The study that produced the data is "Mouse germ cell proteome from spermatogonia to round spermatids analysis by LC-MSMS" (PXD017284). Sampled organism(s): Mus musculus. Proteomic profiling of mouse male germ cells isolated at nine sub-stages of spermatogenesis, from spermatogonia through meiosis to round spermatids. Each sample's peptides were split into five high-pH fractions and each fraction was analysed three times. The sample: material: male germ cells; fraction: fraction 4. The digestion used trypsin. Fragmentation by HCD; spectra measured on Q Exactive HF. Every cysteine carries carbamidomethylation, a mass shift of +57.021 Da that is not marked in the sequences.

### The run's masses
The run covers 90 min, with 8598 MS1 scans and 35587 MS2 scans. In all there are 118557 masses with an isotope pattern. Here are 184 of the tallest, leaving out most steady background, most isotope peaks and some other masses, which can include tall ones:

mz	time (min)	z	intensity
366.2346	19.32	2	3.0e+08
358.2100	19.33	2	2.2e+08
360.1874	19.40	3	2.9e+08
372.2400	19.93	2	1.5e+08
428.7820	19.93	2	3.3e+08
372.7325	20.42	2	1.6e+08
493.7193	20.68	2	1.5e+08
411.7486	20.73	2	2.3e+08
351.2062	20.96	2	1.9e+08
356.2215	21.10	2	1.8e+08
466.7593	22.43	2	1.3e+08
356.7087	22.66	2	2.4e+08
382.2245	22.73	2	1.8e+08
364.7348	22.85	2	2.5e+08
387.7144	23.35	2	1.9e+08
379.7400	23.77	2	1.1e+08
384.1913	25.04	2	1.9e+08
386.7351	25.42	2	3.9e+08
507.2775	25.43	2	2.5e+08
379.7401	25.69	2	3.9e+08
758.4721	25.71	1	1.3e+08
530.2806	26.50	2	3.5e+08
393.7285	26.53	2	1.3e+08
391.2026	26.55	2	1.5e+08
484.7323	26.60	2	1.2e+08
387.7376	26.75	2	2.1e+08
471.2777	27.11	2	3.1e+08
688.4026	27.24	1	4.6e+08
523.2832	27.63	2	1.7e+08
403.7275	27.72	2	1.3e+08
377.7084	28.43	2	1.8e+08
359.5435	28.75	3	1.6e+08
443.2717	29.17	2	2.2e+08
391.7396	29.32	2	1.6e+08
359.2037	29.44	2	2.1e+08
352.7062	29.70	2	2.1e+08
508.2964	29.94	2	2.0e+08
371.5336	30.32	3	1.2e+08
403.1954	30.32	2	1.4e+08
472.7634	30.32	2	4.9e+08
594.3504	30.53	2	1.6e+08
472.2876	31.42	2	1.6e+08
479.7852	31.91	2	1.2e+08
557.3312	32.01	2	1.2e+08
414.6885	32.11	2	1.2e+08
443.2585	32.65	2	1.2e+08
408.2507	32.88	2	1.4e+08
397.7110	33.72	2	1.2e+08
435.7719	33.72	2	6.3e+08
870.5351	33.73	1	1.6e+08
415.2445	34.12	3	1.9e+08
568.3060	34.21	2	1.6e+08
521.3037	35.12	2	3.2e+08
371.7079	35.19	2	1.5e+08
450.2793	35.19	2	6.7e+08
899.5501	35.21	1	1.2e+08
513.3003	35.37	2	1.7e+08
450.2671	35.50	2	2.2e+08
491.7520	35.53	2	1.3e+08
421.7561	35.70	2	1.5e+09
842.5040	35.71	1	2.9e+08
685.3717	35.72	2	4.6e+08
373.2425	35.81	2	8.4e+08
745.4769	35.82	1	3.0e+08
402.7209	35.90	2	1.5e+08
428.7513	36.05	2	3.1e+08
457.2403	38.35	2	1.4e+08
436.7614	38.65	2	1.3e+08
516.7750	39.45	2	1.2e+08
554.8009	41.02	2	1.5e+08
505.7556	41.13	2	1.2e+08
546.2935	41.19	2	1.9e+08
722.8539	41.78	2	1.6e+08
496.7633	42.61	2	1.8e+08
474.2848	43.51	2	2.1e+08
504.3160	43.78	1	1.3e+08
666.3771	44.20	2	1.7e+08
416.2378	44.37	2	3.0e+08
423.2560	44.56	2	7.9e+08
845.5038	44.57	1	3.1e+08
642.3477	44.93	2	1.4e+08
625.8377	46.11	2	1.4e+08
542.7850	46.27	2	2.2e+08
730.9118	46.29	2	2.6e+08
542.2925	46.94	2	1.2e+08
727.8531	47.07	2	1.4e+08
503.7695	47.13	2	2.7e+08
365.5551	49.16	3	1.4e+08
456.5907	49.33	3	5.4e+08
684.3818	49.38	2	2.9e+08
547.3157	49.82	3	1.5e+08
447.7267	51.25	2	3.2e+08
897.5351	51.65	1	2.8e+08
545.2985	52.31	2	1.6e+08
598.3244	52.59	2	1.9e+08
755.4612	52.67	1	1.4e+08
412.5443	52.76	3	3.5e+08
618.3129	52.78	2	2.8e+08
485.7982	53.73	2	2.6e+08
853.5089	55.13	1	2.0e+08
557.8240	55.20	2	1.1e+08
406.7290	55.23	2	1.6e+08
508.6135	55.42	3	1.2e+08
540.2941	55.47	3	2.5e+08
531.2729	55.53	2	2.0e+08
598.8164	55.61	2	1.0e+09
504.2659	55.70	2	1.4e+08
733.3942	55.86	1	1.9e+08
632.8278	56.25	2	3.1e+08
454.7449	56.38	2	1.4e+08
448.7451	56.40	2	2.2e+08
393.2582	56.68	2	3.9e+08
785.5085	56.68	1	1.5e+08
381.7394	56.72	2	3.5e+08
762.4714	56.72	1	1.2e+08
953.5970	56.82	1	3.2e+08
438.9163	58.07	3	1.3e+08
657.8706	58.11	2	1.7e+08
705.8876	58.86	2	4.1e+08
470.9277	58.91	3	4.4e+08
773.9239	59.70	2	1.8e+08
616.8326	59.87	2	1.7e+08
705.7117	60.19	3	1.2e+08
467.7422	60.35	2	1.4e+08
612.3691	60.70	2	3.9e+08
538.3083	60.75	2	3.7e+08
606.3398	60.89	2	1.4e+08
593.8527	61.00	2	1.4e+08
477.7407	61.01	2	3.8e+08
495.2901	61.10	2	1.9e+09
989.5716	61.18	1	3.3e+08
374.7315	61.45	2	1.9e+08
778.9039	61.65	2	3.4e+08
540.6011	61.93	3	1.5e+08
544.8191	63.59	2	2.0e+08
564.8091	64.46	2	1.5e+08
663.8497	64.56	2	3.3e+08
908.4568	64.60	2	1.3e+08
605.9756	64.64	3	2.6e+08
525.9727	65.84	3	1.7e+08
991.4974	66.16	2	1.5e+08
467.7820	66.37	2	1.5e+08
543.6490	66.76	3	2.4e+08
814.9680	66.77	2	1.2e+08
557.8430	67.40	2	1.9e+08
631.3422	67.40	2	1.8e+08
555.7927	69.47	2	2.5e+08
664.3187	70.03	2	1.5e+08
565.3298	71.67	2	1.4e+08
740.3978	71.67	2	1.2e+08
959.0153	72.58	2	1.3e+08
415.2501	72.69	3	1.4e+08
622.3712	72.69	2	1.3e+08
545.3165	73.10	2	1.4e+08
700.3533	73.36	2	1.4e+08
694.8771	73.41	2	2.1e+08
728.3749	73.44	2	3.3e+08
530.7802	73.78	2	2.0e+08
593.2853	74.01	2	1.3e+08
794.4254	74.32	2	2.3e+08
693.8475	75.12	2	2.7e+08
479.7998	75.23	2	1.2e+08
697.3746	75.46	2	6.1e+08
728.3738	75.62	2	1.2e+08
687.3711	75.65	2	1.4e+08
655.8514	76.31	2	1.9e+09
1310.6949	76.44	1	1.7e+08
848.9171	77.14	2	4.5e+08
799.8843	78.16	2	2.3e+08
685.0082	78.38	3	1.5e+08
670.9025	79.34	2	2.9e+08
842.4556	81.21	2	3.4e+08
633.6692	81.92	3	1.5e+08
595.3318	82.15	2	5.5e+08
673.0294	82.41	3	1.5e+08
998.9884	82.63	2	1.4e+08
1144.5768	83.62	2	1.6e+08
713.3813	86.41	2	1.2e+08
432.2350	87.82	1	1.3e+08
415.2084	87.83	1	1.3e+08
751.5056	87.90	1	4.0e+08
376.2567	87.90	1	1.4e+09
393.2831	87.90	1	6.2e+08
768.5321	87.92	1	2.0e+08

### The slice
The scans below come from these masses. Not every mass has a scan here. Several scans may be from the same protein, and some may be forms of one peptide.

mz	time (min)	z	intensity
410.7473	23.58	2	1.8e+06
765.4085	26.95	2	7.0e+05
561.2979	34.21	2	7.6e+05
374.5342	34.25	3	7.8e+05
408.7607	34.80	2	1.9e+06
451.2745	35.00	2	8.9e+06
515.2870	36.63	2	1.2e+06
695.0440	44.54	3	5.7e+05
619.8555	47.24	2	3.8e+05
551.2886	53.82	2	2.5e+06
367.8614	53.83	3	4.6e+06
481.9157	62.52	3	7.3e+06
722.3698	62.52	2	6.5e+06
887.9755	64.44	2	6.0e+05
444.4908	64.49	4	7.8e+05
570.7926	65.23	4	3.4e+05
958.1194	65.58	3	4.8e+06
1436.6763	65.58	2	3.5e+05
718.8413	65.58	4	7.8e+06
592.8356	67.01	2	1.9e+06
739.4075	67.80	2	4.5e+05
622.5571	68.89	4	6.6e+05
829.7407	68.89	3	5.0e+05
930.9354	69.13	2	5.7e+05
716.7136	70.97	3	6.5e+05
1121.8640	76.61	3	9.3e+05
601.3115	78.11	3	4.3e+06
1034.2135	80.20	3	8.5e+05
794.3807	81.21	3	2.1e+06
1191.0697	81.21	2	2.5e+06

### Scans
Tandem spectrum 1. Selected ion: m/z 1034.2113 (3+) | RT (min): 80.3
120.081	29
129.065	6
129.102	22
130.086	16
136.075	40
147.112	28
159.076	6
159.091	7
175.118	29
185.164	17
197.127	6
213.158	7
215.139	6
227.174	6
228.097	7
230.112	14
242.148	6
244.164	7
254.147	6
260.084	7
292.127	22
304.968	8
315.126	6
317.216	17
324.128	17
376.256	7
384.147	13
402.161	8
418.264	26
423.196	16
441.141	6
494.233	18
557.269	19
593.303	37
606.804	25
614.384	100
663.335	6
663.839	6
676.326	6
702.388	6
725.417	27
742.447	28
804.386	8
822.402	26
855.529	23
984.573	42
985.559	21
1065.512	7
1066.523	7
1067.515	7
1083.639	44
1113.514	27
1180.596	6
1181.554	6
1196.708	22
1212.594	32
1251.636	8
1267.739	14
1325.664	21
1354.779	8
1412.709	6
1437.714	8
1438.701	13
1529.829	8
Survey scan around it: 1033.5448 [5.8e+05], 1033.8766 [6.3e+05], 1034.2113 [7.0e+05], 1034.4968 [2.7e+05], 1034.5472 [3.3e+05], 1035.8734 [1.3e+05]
Call: DAHVAVTQYQVLSSASSSALVELQPVTGIK picked at isotope +2 [0.99]
Peak identities: y1+ = 147.112, y3+ = 317.216, y4+ = 418.264, y6+ = 614.384, y7+ = 742.447, y8+ = 855.529, y9+ = 984.573, y10+ = 1083.639, y11+ = 1196.708, y12+ = 1267.739, y13+ = 1354.779, b3+ = 324.128, b4+ = 423.196, b5+ = 494.233, b6+ = 593.303, b8+ = 822.402, b10+ = 1113.514, b10++ = 557.269, b11+ = 1212.594, b11++ = 606.804, b12+ = 1325.664, b12++ = 663.335, b13+ = 1412.709, y1-H2O+ = 129.102, y1-NH3+ = 130.086, y7-NH3+ = 725.417, b7-H2O+ = 676.326, b8-H2O+ = 804.386, a2+ = 159.076, internal VL-CO = 185.164, internal PV = 197.127, internal VL = 213.158, internal TQ = 230.112, internal LQ = 242.148, internal QY = 292.127, imm. Y = 136.075, b12++ isotope = 663.839

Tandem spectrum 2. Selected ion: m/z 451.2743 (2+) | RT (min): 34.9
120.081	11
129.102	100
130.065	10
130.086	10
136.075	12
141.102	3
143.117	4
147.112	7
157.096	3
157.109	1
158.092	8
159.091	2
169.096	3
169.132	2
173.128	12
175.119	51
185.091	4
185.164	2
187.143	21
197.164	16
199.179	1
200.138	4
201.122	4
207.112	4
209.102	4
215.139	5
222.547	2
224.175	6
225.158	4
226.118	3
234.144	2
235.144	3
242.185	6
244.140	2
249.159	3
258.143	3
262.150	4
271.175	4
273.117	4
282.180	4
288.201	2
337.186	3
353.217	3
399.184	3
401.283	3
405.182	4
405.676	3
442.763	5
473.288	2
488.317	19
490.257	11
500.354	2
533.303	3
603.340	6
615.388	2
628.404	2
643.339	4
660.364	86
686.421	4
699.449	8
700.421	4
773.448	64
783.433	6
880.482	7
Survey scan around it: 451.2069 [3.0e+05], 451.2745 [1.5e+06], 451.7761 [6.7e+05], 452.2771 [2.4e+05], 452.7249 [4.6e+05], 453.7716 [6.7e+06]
Call: no reliable match

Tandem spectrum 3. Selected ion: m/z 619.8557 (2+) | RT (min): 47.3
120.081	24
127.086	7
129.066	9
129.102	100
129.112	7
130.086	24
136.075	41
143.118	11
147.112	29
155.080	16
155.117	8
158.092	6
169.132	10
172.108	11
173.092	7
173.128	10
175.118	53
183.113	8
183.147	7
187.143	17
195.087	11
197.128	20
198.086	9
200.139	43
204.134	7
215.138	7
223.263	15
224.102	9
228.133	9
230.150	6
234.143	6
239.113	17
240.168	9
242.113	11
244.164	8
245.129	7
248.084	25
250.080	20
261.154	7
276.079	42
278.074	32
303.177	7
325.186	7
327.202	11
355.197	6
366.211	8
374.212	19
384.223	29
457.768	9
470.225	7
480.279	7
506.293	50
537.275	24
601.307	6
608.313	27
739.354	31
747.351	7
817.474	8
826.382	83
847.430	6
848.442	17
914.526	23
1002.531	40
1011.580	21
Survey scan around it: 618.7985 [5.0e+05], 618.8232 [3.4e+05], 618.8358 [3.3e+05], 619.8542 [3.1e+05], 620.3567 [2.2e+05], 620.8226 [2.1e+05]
Call: NLPPSVVATVGGK [0.99]
Peak identities: y1+ = 147.112, y2+ = 204.134, y3+ = 261.154, y9+ = 817.474, y10+ = 914.526, y10++ = 457.768, y11+ = 1011.580, y11++ = 506.293, b2+ = 228.133, b3+ = 325.186, y1-H2O+ = 129.102, y1-NH3+ = 130.086, a2+ = 200.139, internal PPSVV = 480.279

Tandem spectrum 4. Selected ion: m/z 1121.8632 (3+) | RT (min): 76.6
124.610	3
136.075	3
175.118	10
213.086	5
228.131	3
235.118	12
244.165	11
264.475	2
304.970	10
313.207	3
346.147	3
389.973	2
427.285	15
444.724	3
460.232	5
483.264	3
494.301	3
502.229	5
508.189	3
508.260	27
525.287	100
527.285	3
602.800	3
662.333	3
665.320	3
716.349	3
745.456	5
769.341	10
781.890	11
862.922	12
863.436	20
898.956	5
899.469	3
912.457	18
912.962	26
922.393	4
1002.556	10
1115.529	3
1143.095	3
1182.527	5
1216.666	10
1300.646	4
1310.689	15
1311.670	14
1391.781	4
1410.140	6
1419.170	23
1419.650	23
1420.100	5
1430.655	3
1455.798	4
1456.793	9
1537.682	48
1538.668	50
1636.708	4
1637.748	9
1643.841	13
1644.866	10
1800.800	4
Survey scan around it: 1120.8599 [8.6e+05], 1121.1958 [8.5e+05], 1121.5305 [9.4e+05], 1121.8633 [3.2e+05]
Call: RRPDHPEFNPTTLYVPEEFLNSCTPGMR picked at isotope +3 [0.90]
Peak identities: y1+ = 175.118, y4+ = 460.232, y10+ = 1182.527, y13+ = 1537.682, y13++ = 769.341, b2+ = 313.207, b4+ = 525.287, b7++ = 444.724, b14++ = 862.922, b15++ = 912.457, y24-NH3++ = 1410.140, b4-NH3+ = 508.260, b11-H2O++ = 665.320, internal PD = 213.086, internal LN = 228.131, internal HP = 235.118, imm. Y = 136.075, b15++ isotope = 912.962

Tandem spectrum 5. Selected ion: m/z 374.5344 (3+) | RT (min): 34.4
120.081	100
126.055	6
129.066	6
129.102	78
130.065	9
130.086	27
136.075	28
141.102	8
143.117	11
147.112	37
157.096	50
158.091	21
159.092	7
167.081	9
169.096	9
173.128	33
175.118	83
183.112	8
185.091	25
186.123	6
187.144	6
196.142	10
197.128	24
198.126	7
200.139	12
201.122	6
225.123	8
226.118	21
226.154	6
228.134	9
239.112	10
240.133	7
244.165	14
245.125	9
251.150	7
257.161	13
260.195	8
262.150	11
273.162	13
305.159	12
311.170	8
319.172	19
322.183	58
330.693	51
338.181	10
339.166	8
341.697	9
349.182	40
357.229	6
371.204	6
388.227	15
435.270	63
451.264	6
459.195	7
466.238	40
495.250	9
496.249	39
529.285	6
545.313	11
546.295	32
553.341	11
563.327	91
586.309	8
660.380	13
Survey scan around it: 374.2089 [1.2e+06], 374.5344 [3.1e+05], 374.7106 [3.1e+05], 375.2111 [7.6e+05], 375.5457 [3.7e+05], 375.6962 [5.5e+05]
Call: EKAPSLFSSR [0.90]
Peak identities: y1+ = 175.118, y2+ = 262.150, y3+ = 349.182, y4+ = 496.249, y1-NH3+ = 158.091, y2-NH3+ = 245.125, b2-H2O+ = 240.133, b3-H2O+ = 311.170, b5-H2O+ = 495.250, imm. F = 120.081

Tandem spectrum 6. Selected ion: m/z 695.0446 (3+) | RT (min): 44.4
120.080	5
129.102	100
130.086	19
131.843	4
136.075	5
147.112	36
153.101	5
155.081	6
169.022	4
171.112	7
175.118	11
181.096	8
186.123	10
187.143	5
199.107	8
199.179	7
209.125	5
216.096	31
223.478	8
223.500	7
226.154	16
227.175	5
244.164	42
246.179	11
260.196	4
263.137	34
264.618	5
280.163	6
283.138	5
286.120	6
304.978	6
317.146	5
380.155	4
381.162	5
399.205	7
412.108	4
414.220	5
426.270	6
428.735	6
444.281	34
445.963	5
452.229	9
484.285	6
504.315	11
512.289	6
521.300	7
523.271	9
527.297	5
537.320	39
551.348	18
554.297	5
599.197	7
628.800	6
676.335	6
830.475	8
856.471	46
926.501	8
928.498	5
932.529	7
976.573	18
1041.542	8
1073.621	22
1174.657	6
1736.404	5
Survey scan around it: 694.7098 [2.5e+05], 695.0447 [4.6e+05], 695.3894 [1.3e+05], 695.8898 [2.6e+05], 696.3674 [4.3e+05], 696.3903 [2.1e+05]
Call: KPGMLLATNN[+0.9840]GKPESVPTVK picked at isotope +1 [0.85]
Peak identities: y1+ = 147.112, y2+ = 246.179, y4+ = 444.281, y8+ = 856.471, y8++ = 428.735, y10++ = 521.300, b2+ = 226.154, b4+ = 414.220, b5+ = 527.297, b9+ = 926.501, b10+ = 1041.542, y1-H2O+ = 129.102, y1-NH3+ = 130.086, y4-H2O+ = 426.270, y9-NH3++ = 484.285, y10-H2O++ = 512.289, b2-NH3+ = 209.125, internal PGM = 286.120, internal PGML = 399.205

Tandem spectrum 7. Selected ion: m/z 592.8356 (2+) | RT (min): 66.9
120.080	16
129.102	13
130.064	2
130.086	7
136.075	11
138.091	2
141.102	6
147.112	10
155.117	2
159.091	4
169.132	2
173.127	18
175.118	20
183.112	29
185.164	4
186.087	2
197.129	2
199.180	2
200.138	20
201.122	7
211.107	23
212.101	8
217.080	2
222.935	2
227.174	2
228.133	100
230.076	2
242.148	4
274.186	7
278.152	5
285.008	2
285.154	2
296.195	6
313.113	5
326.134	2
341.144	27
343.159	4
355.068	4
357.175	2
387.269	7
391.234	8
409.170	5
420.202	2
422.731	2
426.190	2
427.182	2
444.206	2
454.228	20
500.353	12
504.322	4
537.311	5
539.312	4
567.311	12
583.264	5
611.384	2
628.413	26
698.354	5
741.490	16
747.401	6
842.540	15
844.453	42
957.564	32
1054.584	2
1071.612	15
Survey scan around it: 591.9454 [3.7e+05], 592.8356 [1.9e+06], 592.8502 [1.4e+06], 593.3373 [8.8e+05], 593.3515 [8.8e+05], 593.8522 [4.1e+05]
Call: INIPNEILMK [0.99]
Peak identities: y1+ = 147.112, y2+ = 278.152, y3+ = 391.234, y4+ = 504.322, y6+ = 747.401, y7+ = 844.453, y7++ = 422.731, b2+ = 228.133, y1-H2O+ = 129.102, y1-NH3+ = 130.086, b2-NH3+ = 211.107, a2+ = 200.138, internal PNE = 341.144, internal NEI = 357.175, internal IPNE = 454.228, internal PNEIL = 567.311, internal PNEILM = 698.354
Further peaks fit a co-eluting peptide: LNDTIQLLVR (2+), giving y1+ = 175.118, y2+ = 274.186, b3+ = 343.159, y3+ = 387.269, b4+ = 444.206, y4+ = 500.353, y5+ = 628.413, y6+ = 741.490, y7+ = 842.540, y8+ = 957.564, y9+ = 1071.612

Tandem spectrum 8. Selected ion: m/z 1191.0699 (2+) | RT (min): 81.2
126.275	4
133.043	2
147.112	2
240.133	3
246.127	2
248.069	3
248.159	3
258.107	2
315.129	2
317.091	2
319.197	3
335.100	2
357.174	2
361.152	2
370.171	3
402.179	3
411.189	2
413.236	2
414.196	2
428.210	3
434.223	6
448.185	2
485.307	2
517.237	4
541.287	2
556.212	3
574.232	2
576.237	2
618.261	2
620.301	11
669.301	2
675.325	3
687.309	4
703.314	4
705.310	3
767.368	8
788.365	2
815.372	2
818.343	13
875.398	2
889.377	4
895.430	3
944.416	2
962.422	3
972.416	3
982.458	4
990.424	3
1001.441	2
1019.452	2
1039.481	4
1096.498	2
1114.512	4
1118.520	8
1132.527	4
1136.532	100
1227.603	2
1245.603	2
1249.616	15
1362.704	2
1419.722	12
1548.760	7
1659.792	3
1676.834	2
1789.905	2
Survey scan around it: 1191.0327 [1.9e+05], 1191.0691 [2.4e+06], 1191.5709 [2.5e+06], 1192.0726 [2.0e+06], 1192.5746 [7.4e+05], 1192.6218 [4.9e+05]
Call: GSLSSCLQEGLIPGSQFWDATK [0.99]
Peak identities: y1+ = 147.112, y2+ = 248.159, y3+ = 319.197, y4+ = 434.223, y5+ = 620.301, y6+ = 767.368, y7+ = 895.430, y8+ = 982.458, y9+ = 1039.481, y10+ = 1136.532, y11+ = 1249.616, y12+ = 1362.704, y13+ = 1419.722, y14+ = 1548.760, y15+ = 1676.834, y16+ = 1789.905, b9+ = 962.422, b10+ = 1019.452, b11+ = 1132.527, b12+ = 1245.603, y10-H2O+ = 1118.520, y15-NH3+ = 1659.792, b3-H2O+ = 240.133, b5-H2O+ = 414.196, b6-H2O+ = 574.232, b7-H2O+ = 687.309, b8-H2O+ = 815.372, b9-H2O+ = 944.416, b10-H2O+ = 1001.441, b11-H2O+ = 1114.512, b12-H2O+ = 1227.603, internal SC = 248.069, internal QE = 258.107, internal QEG = 315.129, internal SSC-H2O = 317.091, internal SSC = 335.100, internal SCL = 361.152, internal PGSQ = 370.171, internal CLQ = 402.179, internal EGLI = 413.236, internal LQEG = 428.210, internal LSSC = 448.185, internal PGSQF = 517.237, internal PGSQFW = 703.314, imm. C(cam) = 133.043

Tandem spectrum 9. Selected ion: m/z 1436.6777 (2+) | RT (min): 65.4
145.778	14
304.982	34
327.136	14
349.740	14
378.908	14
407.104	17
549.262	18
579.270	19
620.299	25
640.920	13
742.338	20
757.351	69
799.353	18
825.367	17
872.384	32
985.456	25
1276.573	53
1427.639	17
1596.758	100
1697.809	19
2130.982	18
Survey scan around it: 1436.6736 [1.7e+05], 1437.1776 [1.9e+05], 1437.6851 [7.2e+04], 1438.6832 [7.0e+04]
Call: KYESAYGTQFTPCQLLLDHANNSSK [0.90]
Peak identities: y5+ = 549.262, y6+ = 620.299, y7+ = 757.351, y8+ = 872.384, y9+ = 985.456, y14+ = 1596.758, y15+ = 1697.809, y19+ = 2130.982, b5+ = 579.270, b6+ = 742.338, b7+ = 799.353, b11+ = 1276.573, parent-H2O++ = 1427.639

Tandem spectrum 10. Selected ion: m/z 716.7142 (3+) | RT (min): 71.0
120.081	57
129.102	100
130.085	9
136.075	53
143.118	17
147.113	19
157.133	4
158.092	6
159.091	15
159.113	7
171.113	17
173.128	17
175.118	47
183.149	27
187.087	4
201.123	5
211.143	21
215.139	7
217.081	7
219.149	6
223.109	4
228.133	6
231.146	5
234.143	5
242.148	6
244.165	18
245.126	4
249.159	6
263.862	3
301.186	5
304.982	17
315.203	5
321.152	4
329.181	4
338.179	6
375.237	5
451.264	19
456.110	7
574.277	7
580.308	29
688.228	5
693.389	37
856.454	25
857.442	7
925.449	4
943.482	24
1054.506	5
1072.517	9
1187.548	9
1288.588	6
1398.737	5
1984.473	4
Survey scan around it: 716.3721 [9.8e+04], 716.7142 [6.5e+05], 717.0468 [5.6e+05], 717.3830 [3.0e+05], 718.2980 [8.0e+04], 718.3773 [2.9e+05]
Call: KFVKPIFTDESYLELYR [0.99]
Peak identities: y1+ = 175.118, y2+ = 338.179, y3+ = 451.264, y4+ = 580.308, y5+ = 693.389, y6+ = 856.454, y7+ = 943.482, y8+ = 1072.517, y9+ = 1187.548, y10+ = 1288.588, b3+ = 375.237, y1-NH3+ = 158.092, y2-NH3+ = 321.152, y8-H2O+ = 1054.506, internal PI-CO = 183.149, internal PI = 211.143, internal TD = 217.081, imm. F = 120.081, imm. Y = 136.075

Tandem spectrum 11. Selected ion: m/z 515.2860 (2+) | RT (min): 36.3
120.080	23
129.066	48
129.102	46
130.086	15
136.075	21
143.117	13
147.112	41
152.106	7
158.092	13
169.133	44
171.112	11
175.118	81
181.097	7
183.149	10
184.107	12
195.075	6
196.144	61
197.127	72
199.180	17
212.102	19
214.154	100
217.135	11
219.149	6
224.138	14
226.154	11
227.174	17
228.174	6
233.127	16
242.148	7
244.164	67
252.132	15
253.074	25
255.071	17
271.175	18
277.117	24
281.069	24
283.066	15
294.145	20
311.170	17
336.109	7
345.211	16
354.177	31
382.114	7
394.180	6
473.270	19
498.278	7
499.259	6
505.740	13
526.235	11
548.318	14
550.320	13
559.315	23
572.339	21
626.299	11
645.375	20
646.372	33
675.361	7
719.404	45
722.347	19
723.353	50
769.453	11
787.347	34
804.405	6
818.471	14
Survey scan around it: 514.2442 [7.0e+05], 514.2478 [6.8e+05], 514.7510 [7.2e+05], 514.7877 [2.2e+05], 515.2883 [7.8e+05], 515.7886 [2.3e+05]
Call: NPVFVQTPK [0.99]
Peak identities: y1+ = 147.112, y2+ = 244.164, y3+ = 345.211, y4+ = 473.270, y5+ = 572.339, y6+ = 719.404, y7+ = 818.471, b2+ = 212.102, b3+ = 311.170, y1-H2O+ = 129.102, y1-NH3+ = 130.086, y2-H2O+ = 226.154, b2-NH3+ = 195.075, b3-NH3+ = 294.145, a2+ = 184.107, imm. F = 120.080

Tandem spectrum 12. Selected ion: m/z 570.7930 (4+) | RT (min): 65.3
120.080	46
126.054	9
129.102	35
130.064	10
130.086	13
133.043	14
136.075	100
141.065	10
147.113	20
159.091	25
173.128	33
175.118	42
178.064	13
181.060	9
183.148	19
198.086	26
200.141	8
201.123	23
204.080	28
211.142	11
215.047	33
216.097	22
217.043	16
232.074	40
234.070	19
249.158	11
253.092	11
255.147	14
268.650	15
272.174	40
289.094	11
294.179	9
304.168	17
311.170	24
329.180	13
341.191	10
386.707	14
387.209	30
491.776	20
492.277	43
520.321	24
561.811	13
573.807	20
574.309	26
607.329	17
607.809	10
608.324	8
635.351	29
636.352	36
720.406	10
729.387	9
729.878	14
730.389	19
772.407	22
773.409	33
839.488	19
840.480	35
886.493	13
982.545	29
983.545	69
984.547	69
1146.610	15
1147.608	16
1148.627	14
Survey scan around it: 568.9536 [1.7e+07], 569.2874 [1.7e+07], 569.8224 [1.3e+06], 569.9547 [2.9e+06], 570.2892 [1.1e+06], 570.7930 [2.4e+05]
Call: RIHEAIMQSPPIHDFDVFK [0.90]
Peak identities: y1+ = 147.113, y2+ = 294.179, y10++ = 607.809, b4++ = 268.650, b5+ = 607.329, b5++ = 304.168, b6+ = 720.406, y1-H2O+ = 129.102, y1-NH3+ = 130.086, imm. F = 120.080

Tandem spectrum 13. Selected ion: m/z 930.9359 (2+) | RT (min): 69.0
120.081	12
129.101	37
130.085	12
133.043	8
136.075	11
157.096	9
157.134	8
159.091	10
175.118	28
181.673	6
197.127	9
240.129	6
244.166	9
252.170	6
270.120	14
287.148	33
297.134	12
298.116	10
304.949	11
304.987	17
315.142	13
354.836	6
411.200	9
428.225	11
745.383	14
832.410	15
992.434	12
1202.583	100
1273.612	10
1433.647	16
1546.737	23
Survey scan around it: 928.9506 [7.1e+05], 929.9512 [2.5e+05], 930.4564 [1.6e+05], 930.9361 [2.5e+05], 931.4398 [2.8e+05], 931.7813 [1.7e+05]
Call: QWLCAPLCSPSAISDR [0.99]
Peak identities: y1+ = 175.118, y7+ = 745.383, y8+ = 832.410, y9+ = 992.434, y11+ = 1202.583, y12+ = 1273.612, y13+ = 1433.647, y14+ = 1546.737, b2+ = 315.142, b3+ = 428.225, b2-H2O+ = 297.134, b2-NH3+ = 298.116, b3-NH3+ = 411.200, a2+ = 287.148, imm. C(cam) = 133.043, imm. W = 159.091

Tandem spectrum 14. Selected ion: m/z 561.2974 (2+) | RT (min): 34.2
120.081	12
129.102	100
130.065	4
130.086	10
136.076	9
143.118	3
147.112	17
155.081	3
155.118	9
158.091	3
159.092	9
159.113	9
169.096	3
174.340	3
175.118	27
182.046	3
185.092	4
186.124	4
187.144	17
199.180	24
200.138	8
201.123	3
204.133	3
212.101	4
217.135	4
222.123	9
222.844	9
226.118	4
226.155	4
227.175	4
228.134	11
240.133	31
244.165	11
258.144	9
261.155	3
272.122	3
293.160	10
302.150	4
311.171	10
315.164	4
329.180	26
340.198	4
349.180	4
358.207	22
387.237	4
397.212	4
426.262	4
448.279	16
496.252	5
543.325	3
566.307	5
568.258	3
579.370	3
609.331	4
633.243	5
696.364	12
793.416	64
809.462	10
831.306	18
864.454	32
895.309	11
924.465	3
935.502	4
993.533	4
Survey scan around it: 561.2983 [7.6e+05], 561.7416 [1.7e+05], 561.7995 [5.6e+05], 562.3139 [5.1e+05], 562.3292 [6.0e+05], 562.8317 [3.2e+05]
The same neutral mass as scan 5, at another charge and at about the same time. Recurring here: that scan's y1+, y3+ and y4+.
Call: EKAPSLFSSR [0.99]
Peak identities: y1+ = 175.118, y3+ = 349.180, y4+ = 496.252, y5+ = 609.331, y6+ = 696.364, y7+ = 793.416, y7++ = 397.212, y8+ = 864.454, b2+ = 258.144, b3+ = 329.180, y1-NH3+ = 158.091, b2-H2O+ = 240.133, b3-H2O+ = 311.171, imm. F = 120.081

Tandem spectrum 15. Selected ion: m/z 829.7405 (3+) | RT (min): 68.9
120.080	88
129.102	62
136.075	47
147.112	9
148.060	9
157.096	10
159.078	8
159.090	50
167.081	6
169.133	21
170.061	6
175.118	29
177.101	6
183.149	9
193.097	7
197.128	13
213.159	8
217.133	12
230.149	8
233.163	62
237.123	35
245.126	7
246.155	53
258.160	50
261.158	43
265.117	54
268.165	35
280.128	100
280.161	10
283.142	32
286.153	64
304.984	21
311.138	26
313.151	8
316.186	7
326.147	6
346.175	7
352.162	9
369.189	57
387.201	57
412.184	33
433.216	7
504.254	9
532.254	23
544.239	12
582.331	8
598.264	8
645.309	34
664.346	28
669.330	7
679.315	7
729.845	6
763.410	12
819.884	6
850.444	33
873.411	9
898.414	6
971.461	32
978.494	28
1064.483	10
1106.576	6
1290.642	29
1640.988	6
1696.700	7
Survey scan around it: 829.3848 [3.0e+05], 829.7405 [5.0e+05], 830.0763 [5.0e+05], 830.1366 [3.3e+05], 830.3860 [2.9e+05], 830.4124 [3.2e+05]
Call: LFVGEPVWTPYNRPADHFDAR [0.90]
Peak identities: y1+ = 175.118, y2+ = 246.155, y5+ = 645.309, y12++ = 729.845, y14++ = 873.411, y16++ = 971.461, y18++ = 1064.483, b2+ = 261.158, a2+ = 233.163, internal VWT-H2O = 369.189, internal VWT = 387.201, imm. F = 120.080, imm. Y = 136.075, imm. W = 159.090

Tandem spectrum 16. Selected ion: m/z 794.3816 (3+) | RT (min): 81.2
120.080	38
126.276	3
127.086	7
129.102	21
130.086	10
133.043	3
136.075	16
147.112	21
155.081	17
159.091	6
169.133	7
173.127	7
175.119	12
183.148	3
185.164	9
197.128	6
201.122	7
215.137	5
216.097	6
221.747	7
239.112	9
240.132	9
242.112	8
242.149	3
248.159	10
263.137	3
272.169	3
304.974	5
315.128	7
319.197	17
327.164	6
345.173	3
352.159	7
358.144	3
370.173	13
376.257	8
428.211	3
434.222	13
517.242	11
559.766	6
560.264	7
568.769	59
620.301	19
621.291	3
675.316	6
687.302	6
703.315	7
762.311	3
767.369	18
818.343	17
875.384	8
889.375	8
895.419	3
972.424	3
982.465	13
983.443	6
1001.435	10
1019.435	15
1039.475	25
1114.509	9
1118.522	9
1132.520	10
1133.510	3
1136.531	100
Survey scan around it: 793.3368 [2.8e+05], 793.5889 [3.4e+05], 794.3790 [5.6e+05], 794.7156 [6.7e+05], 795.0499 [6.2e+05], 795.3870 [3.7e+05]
Same neutral mass as scan 8, in a different charge state and at about the same time. Shared peaks include that scan's y3+, y4+, y5+, y6+, y7+, y8+, y9+ and y10+.
Call: GSLSSCLQEGLIPGSQFWDATK [0.99]
Peak identities: y1+ = 147.112, y2+ = 248.159, y3+ = 319.197, y4+ = 434.222, y5+ = 620.301, y6+ = 767.369, y7+ = 895.419, y8+ = 982.465, y9+ = 1039.475, y10+ = 1136.531, y10++ = 568.769, b4+ = 345.173, b10+ = 1019.435, b11+ = 1132.520, y1-H2O+ = 129.102, y1-NH3+ = 130.086, y10-H2O+ = 1118.522, y10-H2O++ = 559.766, y10-NH3++ = 560.264, b3-H2O+ = 240.132, b4-H2O+ = 327.164, b7-H2O+ = 687.302, b10-H2O+ = 1001.435, b11-H2O+ = 1114.509, internal PG-CO = 127.086, internal PG = 155.081, internal SL-CO = 173.127, internal SL = 201.122, internal SQ = 216.097, internal PGS = 242.112, internal LQ = 242.149, internal QEG = 315.128, internal PGSQ = 370.173, internal LQEG = 428.211, internal PGSQF = 517.242, internal PGSQFW = 703.315, imm. F = 120.080, imm. C(cam) = 133.043, imm. W = 159.091

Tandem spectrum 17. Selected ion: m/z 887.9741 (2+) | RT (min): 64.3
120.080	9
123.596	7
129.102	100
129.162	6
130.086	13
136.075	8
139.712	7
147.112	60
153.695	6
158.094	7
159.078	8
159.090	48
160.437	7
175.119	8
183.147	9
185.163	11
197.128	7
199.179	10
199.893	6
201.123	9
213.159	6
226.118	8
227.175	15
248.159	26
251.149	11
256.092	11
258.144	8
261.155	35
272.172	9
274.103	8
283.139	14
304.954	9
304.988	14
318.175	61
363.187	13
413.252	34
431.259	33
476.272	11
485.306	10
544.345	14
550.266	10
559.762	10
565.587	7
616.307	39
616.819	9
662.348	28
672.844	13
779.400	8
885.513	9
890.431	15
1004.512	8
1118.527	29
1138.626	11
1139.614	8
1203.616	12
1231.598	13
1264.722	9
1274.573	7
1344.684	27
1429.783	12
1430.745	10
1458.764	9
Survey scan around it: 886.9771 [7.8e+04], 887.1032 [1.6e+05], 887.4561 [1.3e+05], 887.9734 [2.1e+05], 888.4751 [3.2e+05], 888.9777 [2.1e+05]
Call: VKDRDEFPMILIGNK [0.99]
Peak identities: y1+ = 147.112, y2+ = 261.155, y3+ = 318.175, y4+ = 431.259, y5+ = 544.345, y8+ = 885.513, b7+ = 890.431, b9+ = 1118.527, b9++ = 559.762, b10+ = 1231.598, b10++ = 616.307, b11+ = 1344.684, b11++ = 672.844, y1-H2O+ = 129.102, y1-NH3+ = 130.086, a10+ = 1203.616, imm. F = 120.080

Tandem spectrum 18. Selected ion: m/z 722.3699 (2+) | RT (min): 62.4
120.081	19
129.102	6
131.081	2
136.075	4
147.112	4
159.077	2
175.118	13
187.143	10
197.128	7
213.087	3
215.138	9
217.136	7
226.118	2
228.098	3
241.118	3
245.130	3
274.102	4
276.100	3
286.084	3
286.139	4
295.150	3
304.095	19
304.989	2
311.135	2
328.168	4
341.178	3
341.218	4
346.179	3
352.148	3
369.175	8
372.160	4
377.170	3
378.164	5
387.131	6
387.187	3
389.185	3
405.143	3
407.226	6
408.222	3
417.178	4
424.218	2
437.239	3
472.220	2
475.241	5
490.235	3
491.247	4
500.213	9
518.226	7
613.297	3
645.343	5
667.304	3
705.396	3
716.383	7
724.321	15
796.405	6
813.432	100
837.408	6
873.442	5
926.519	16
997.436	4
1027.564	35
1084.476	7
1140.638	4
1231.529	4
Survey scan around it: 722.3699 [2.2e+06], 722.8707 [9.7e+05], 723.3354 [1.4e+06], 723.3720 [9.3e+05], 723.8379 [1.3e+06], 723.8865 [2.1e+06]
Call: GDMITLPAGIYHR [0.99]
Peak identities: y1+ = 175.118, y3+ = 475.241, y5+ = 645.343, y6+ = 716.383, y7+ = 813.432, y8+ = 926.519, y9+ = 1027.564, y10+ = 1140.638, b3+ = 304.095, b4+ = 417.178, b5+ = 518.226, y2-NH3+ = 295.150, y7-NH3+ = 796.405, b3-H2O+ = 286.084, b5-H2O+ = 500.213, b6-H2O+ = 613.297, a3+ = 276.100, a4+ = 389.185, a5+ = 490.235, internal IT-CO = 187.143, internal IT-H2O = 197.128, internal IT = 215.138, internal MI-CO = 217.136, internal PAG = 226.118, internal MI = 245.130, internal MIT-H2O = 328.168, internal MIT = 346.179, imm. Y = 136.075

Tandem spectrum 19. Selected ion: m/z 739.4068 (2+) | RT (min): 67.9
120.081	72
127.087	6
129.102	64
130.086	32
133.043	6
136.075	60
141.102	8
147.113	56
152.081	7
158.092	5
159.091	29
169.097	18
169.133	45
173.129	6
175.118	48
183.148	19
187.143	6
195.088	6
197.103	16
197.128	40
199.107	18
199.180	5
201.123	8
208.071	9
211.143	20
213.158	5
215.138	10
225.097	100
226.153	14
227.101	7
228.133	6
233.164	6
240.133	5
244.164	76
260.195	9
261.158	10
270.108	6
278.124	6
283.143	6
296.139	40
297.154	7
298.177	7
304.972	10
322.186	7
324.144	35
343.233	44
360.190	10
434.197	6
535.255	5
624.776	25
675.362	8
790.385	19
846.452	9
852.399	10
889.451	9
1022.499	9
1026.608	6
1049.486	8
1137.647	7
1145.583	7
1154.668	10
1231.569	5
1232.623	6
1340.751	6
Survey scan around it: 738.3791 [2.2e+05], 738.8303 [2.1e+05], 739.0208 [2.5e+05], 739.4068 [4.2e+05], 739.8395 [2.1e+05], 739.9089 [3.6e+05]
Call: HWQEITLNLPVK [0.99]
Peak identities: y1+ = 147.113, y3+ = 343.233, y9+ = 1026.608, y10+ = 1154.668, y11+ = 1340.751, b2+ = 324.144, b8+ = 1022.499, b10+ = 1232.623, y1-H2O+ = 129.102, y1-NH3+ = 130.086, y10-NH3+ = 1137.647, b3-H2O+ = 434.197, imm. W = 159.091

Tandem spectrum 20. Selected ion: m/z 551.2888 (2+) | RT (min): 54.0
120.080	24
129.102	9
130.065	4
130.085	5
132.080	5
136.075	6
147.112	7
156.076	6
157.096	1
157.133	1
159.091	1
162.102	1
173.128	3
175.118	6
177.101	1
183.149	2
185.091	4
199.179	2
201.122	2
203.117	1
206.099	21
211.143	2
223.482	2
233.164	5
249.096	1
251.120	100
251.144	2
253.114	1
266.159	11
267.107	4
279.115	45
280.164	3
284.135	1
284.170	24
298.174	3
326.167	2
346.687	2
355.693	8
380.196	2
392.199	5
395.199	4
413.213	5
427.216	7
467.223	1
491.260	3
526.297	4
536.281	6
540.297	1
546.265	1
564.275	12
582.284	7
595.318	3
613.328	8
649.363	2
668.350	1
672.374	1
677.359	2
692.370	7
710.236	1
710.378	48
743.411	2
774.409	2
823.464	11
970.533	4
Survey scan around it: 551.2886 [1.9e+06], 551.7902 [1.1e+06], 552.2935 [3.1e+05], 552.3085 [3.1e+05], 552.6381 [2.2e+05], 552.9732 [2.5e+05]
Call: MFLPSLEHK [0.99]
Peak identities: y1+ = 147.112, y2+ = 284.170, y3+ = 413.213, y4+ = 526.297, y5+ = 613.328, y6+ = 710.378, y6++ = 355.693, y7+ = 823.464, y8+ = 970.533, b2+ = 279.115, b3+ = 392.199, y1-H2O+ = 129.102, y1-NH3+ = 130.085, y2-H2O+ = 266.159, y3-H2O+ = 395.199, y5-H2O+ = 595.318, y6-H2O+ = 692.370, y6-H2O++ = 346.687, a2+ = 251.120, internal PS-CO = 157.096, internal SL-CO = 173.128, internal LP-CO = 183.149, internal PS = 185.091, internal SL = 201.122, internal LP = 211.143, internal EH-H2O = 249.096, internal EH = 267.107, internal LPS-H2O = 280.164, internal LPS = 298.174, internal PSLE = 427.216, internal SLEH = 467.223, internal PSLEH = 564.275, imm. F = 120.080

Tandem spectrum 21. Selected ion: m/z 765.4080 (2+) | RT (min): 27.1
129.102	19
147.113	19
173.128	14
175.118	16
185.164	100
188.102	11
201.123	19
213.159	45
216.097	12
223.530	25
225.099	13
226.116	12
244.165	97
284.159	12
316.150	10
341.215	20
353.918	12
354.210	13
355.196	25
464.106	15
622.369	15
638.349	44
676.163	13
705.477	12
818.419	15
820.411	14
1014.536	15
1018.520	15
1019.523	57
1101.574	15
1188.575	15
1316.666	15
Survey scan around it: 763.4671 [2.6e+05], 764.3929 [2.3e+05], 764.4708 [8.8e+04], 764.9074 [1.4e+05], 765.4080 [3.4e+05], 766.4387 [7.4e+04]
Call: LVQSSTYQHIQPK picked at isotope +1 [0.99]
Peak identities: y1+ = 147.113, y2+ = 244.165, y5+ = 622.369, y8+ = 1014.536, y9+ = 1101.574, y11+ = 1316.666, b2+ = 213.159, b3+ = 341.215, y1-H2O+ = 129.102, y3-NH3+ = 355.196, a2+ = 185.164, internal QS-CO = 188.102, internal QS = 216.097

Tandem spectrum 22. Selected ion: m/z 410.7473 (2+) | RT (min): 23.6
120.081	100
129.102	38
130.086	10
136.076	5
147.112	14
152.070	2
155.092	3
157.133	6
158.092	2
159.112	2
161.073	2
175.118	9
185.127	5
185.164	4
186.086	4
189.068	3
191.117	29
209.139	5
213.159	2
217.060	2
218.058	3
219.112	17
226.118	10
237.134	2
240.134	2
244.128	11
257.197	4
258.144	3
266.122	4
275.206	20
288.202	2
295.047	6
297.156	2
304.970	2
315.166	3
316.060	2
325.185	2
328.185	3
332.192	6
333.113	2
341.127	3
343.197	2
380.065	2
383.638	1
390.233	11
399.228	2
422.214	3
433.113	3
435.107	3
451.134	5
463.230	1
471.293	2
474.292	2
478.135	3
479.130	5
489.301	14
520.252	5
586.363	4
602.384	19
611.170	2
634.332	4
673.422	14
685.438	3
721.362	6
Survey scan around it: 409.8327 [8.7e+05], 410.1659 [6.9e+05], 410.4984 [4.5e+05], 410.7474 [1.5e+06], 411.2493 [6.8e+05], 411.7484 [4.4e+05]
Call: FAIVDKK [0.99]
Peak identities: y1+ = 147.112, y2+ = 275.206, y3+ = 390.233, y4+ = 489.301, y5+ = 602.384, y6+ = 673.422, b2+ = 219.112, b3+ = 332.192, y1-H2O+ = 129.102, y1-NH3+ = 130.086, y2-H2O+ = 257.197, y4-H2O+ = 471.293, a2+ = 191.117, internal AI-CO = 157.133, internal AI = 185.127, internal IV-CO = 185.164, internal IV = 213.159, internal DK = 244.128, internal IVD = 328.185, internal VDK = 343.197, imm. F = 120.081

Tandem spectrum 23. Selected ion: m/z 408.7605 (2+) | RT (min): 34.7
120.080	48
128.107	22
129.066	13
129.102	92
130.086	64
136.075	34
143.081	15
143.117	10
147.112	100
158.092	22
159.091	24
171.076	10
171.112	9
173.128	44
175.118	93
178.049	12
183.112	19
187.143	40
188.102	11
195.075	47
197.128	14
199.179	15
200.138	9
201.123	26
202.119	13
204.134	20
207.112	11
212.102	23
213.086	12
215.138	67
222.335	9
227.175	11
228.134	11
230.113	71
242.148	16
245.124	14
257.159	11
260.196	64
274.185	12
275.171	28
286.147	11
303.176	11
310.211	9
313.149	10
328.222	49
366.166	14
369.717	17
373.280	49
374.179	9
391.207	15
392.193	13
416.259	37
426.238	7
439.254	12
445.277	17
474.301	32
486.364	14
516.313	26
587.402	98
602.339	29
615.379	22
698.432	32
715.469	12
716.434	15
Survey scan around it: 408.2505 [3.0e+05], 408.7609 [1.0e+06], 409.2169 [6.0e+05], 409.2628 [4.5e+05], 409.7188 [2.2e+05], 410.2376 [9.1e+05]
Call: TQTILLK [0.60]; or TQTLLLK [0.35]
Mass alone cannot separate the I and L versions.
Peak identities, assuming the first: y1+ = 147.112, y2+ = 260.196, y3+ = 373.280, y4+ = 486.364, y6+ = 715.469, b2+ = 230.113, y1-H2O+ = 129.102, y1-NH3+ = 130.086, b2-H2O+ = 212.102, b2-NH3+ = 213.086, b3-H2O+ = 313.149, a2+ = 202.119, internal TIL-H2O = 310.211, internal TIL = 328.222

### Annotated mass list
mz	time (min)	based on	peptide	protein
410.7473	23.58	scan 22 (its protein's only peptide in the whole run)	FAIVDKK	Pld6 (rests on one peptide)
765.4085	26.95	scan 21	LVQSSTYQHIQPK picked at isotope +1	Znf518a
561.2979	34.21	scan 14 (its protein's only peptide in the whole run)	EKAPSLFSSR	Dgke (rests on one peptide)
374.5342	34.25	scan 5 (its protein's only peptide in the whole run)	EKAPSLFSSR	Dgke (rests on one peptide)
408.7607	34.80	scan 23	TQTILLK (I or L uncertain)	Myof (or a close relative)
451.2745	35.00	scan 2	unassigned	-
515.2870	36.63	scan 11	NPVFVQTPK	Znf518a
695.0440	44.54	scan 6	KPGMLLATNN[+0.9840]GKPESVPTVK picked at isotope +1	Znf518a
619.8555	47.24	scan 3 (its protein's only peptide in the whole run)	NLPPSVVATVGGK	Papolg (rests on one peptide)
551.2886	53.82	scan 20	MFLPSLEHK	Exosc10
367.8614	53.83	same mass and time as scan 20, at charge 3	MFLPSLEHK	Exosc10
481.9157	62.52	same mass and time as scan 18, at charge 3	GDMITLPAGIYHR	Adi1
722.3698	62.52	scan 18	GDMITLPAGIYHR	Adi1
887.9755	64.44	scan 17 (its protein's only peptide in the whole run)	VKDRDEFPMILIGNK	Rras2 (rests on one peptide)
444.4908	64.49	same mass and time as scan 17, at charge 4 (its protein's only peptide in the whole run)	VKDRDEFPMILIGNK	Rras2 (rests on one peptide)
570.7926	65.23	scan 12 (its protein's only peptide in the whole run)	RIHEAIMQSPPIHDFDVFK	Armt1 (rests on one peptide)
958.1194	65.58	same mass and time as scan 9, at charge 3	KYESAYGTQFTPCQLLLDHANNSSK	Hadha
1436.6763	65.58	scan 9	KYESAYGTQFTPCQLLLDHANNSSK	Hadha
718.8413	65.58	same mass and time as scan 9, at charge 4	KYESAYGTQFTPCQLLLDHANNSSK	Hadha
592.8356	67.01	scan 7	INIPNEILMK	Znf518a
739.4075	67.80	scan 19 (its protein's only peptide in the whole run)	HWQEITLNLPVK	Alg6 (rests on one peptide)
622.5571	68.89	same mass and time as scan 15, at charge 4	LFVGEPVWTPYNRPADHFDAR	Adi1
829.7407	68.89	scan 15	LFVGEPVWTPYNRPADHFDAR	Adi1
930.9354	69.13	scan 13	QWLCAPLCSPSAISDR	Msh6
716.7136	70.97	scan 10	KFVKPIFTDESYLELYR	Exosc10
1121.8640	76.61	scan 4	RRPDHPEFNPTTLYVPEEFLNSCTPGMR picked at isotope +3	Msh6
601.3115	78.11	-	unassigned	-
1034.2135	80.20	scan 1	DAHVAVTQYQVLSSASSSALVELQPVTGIK picked at isotope +2	Rpusd4
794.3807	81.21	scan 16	GSLSSCLQEGLIPGSQFWDATK	Msh6
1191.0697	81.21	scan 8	GSLSSCLQEGLIPGSQFWDATK	Msh6

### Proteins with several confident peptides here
- Scans 4, 8, 13 and 16: 3 peptides of DNA mismatch repair protein Msh6 (Msh6, P54276). These scans cover residues 383-410, 610-631 and 773-788 of its 1358 residues.
- Scans 6, 7, 11 and 21: 4 peptides of Zinc finger protein 518A (Znf518a, B2RRF6). These scans cover residues 57-66, 923-931, 970-989 and 1117-1129 of its 1478 residues.
- Scans 10 and 20: 2 peptides of Exosome complex component 10 (Exosc10, P56960). These scans cover residues 480-496 and 694-702 of its 887 residues.
- Scans 15 and 18: 2 peptides of Acireductone dioxygenase (Adi1, Q99JT9). These scans cover residues 122-134 and 148-168 of its 179 residues.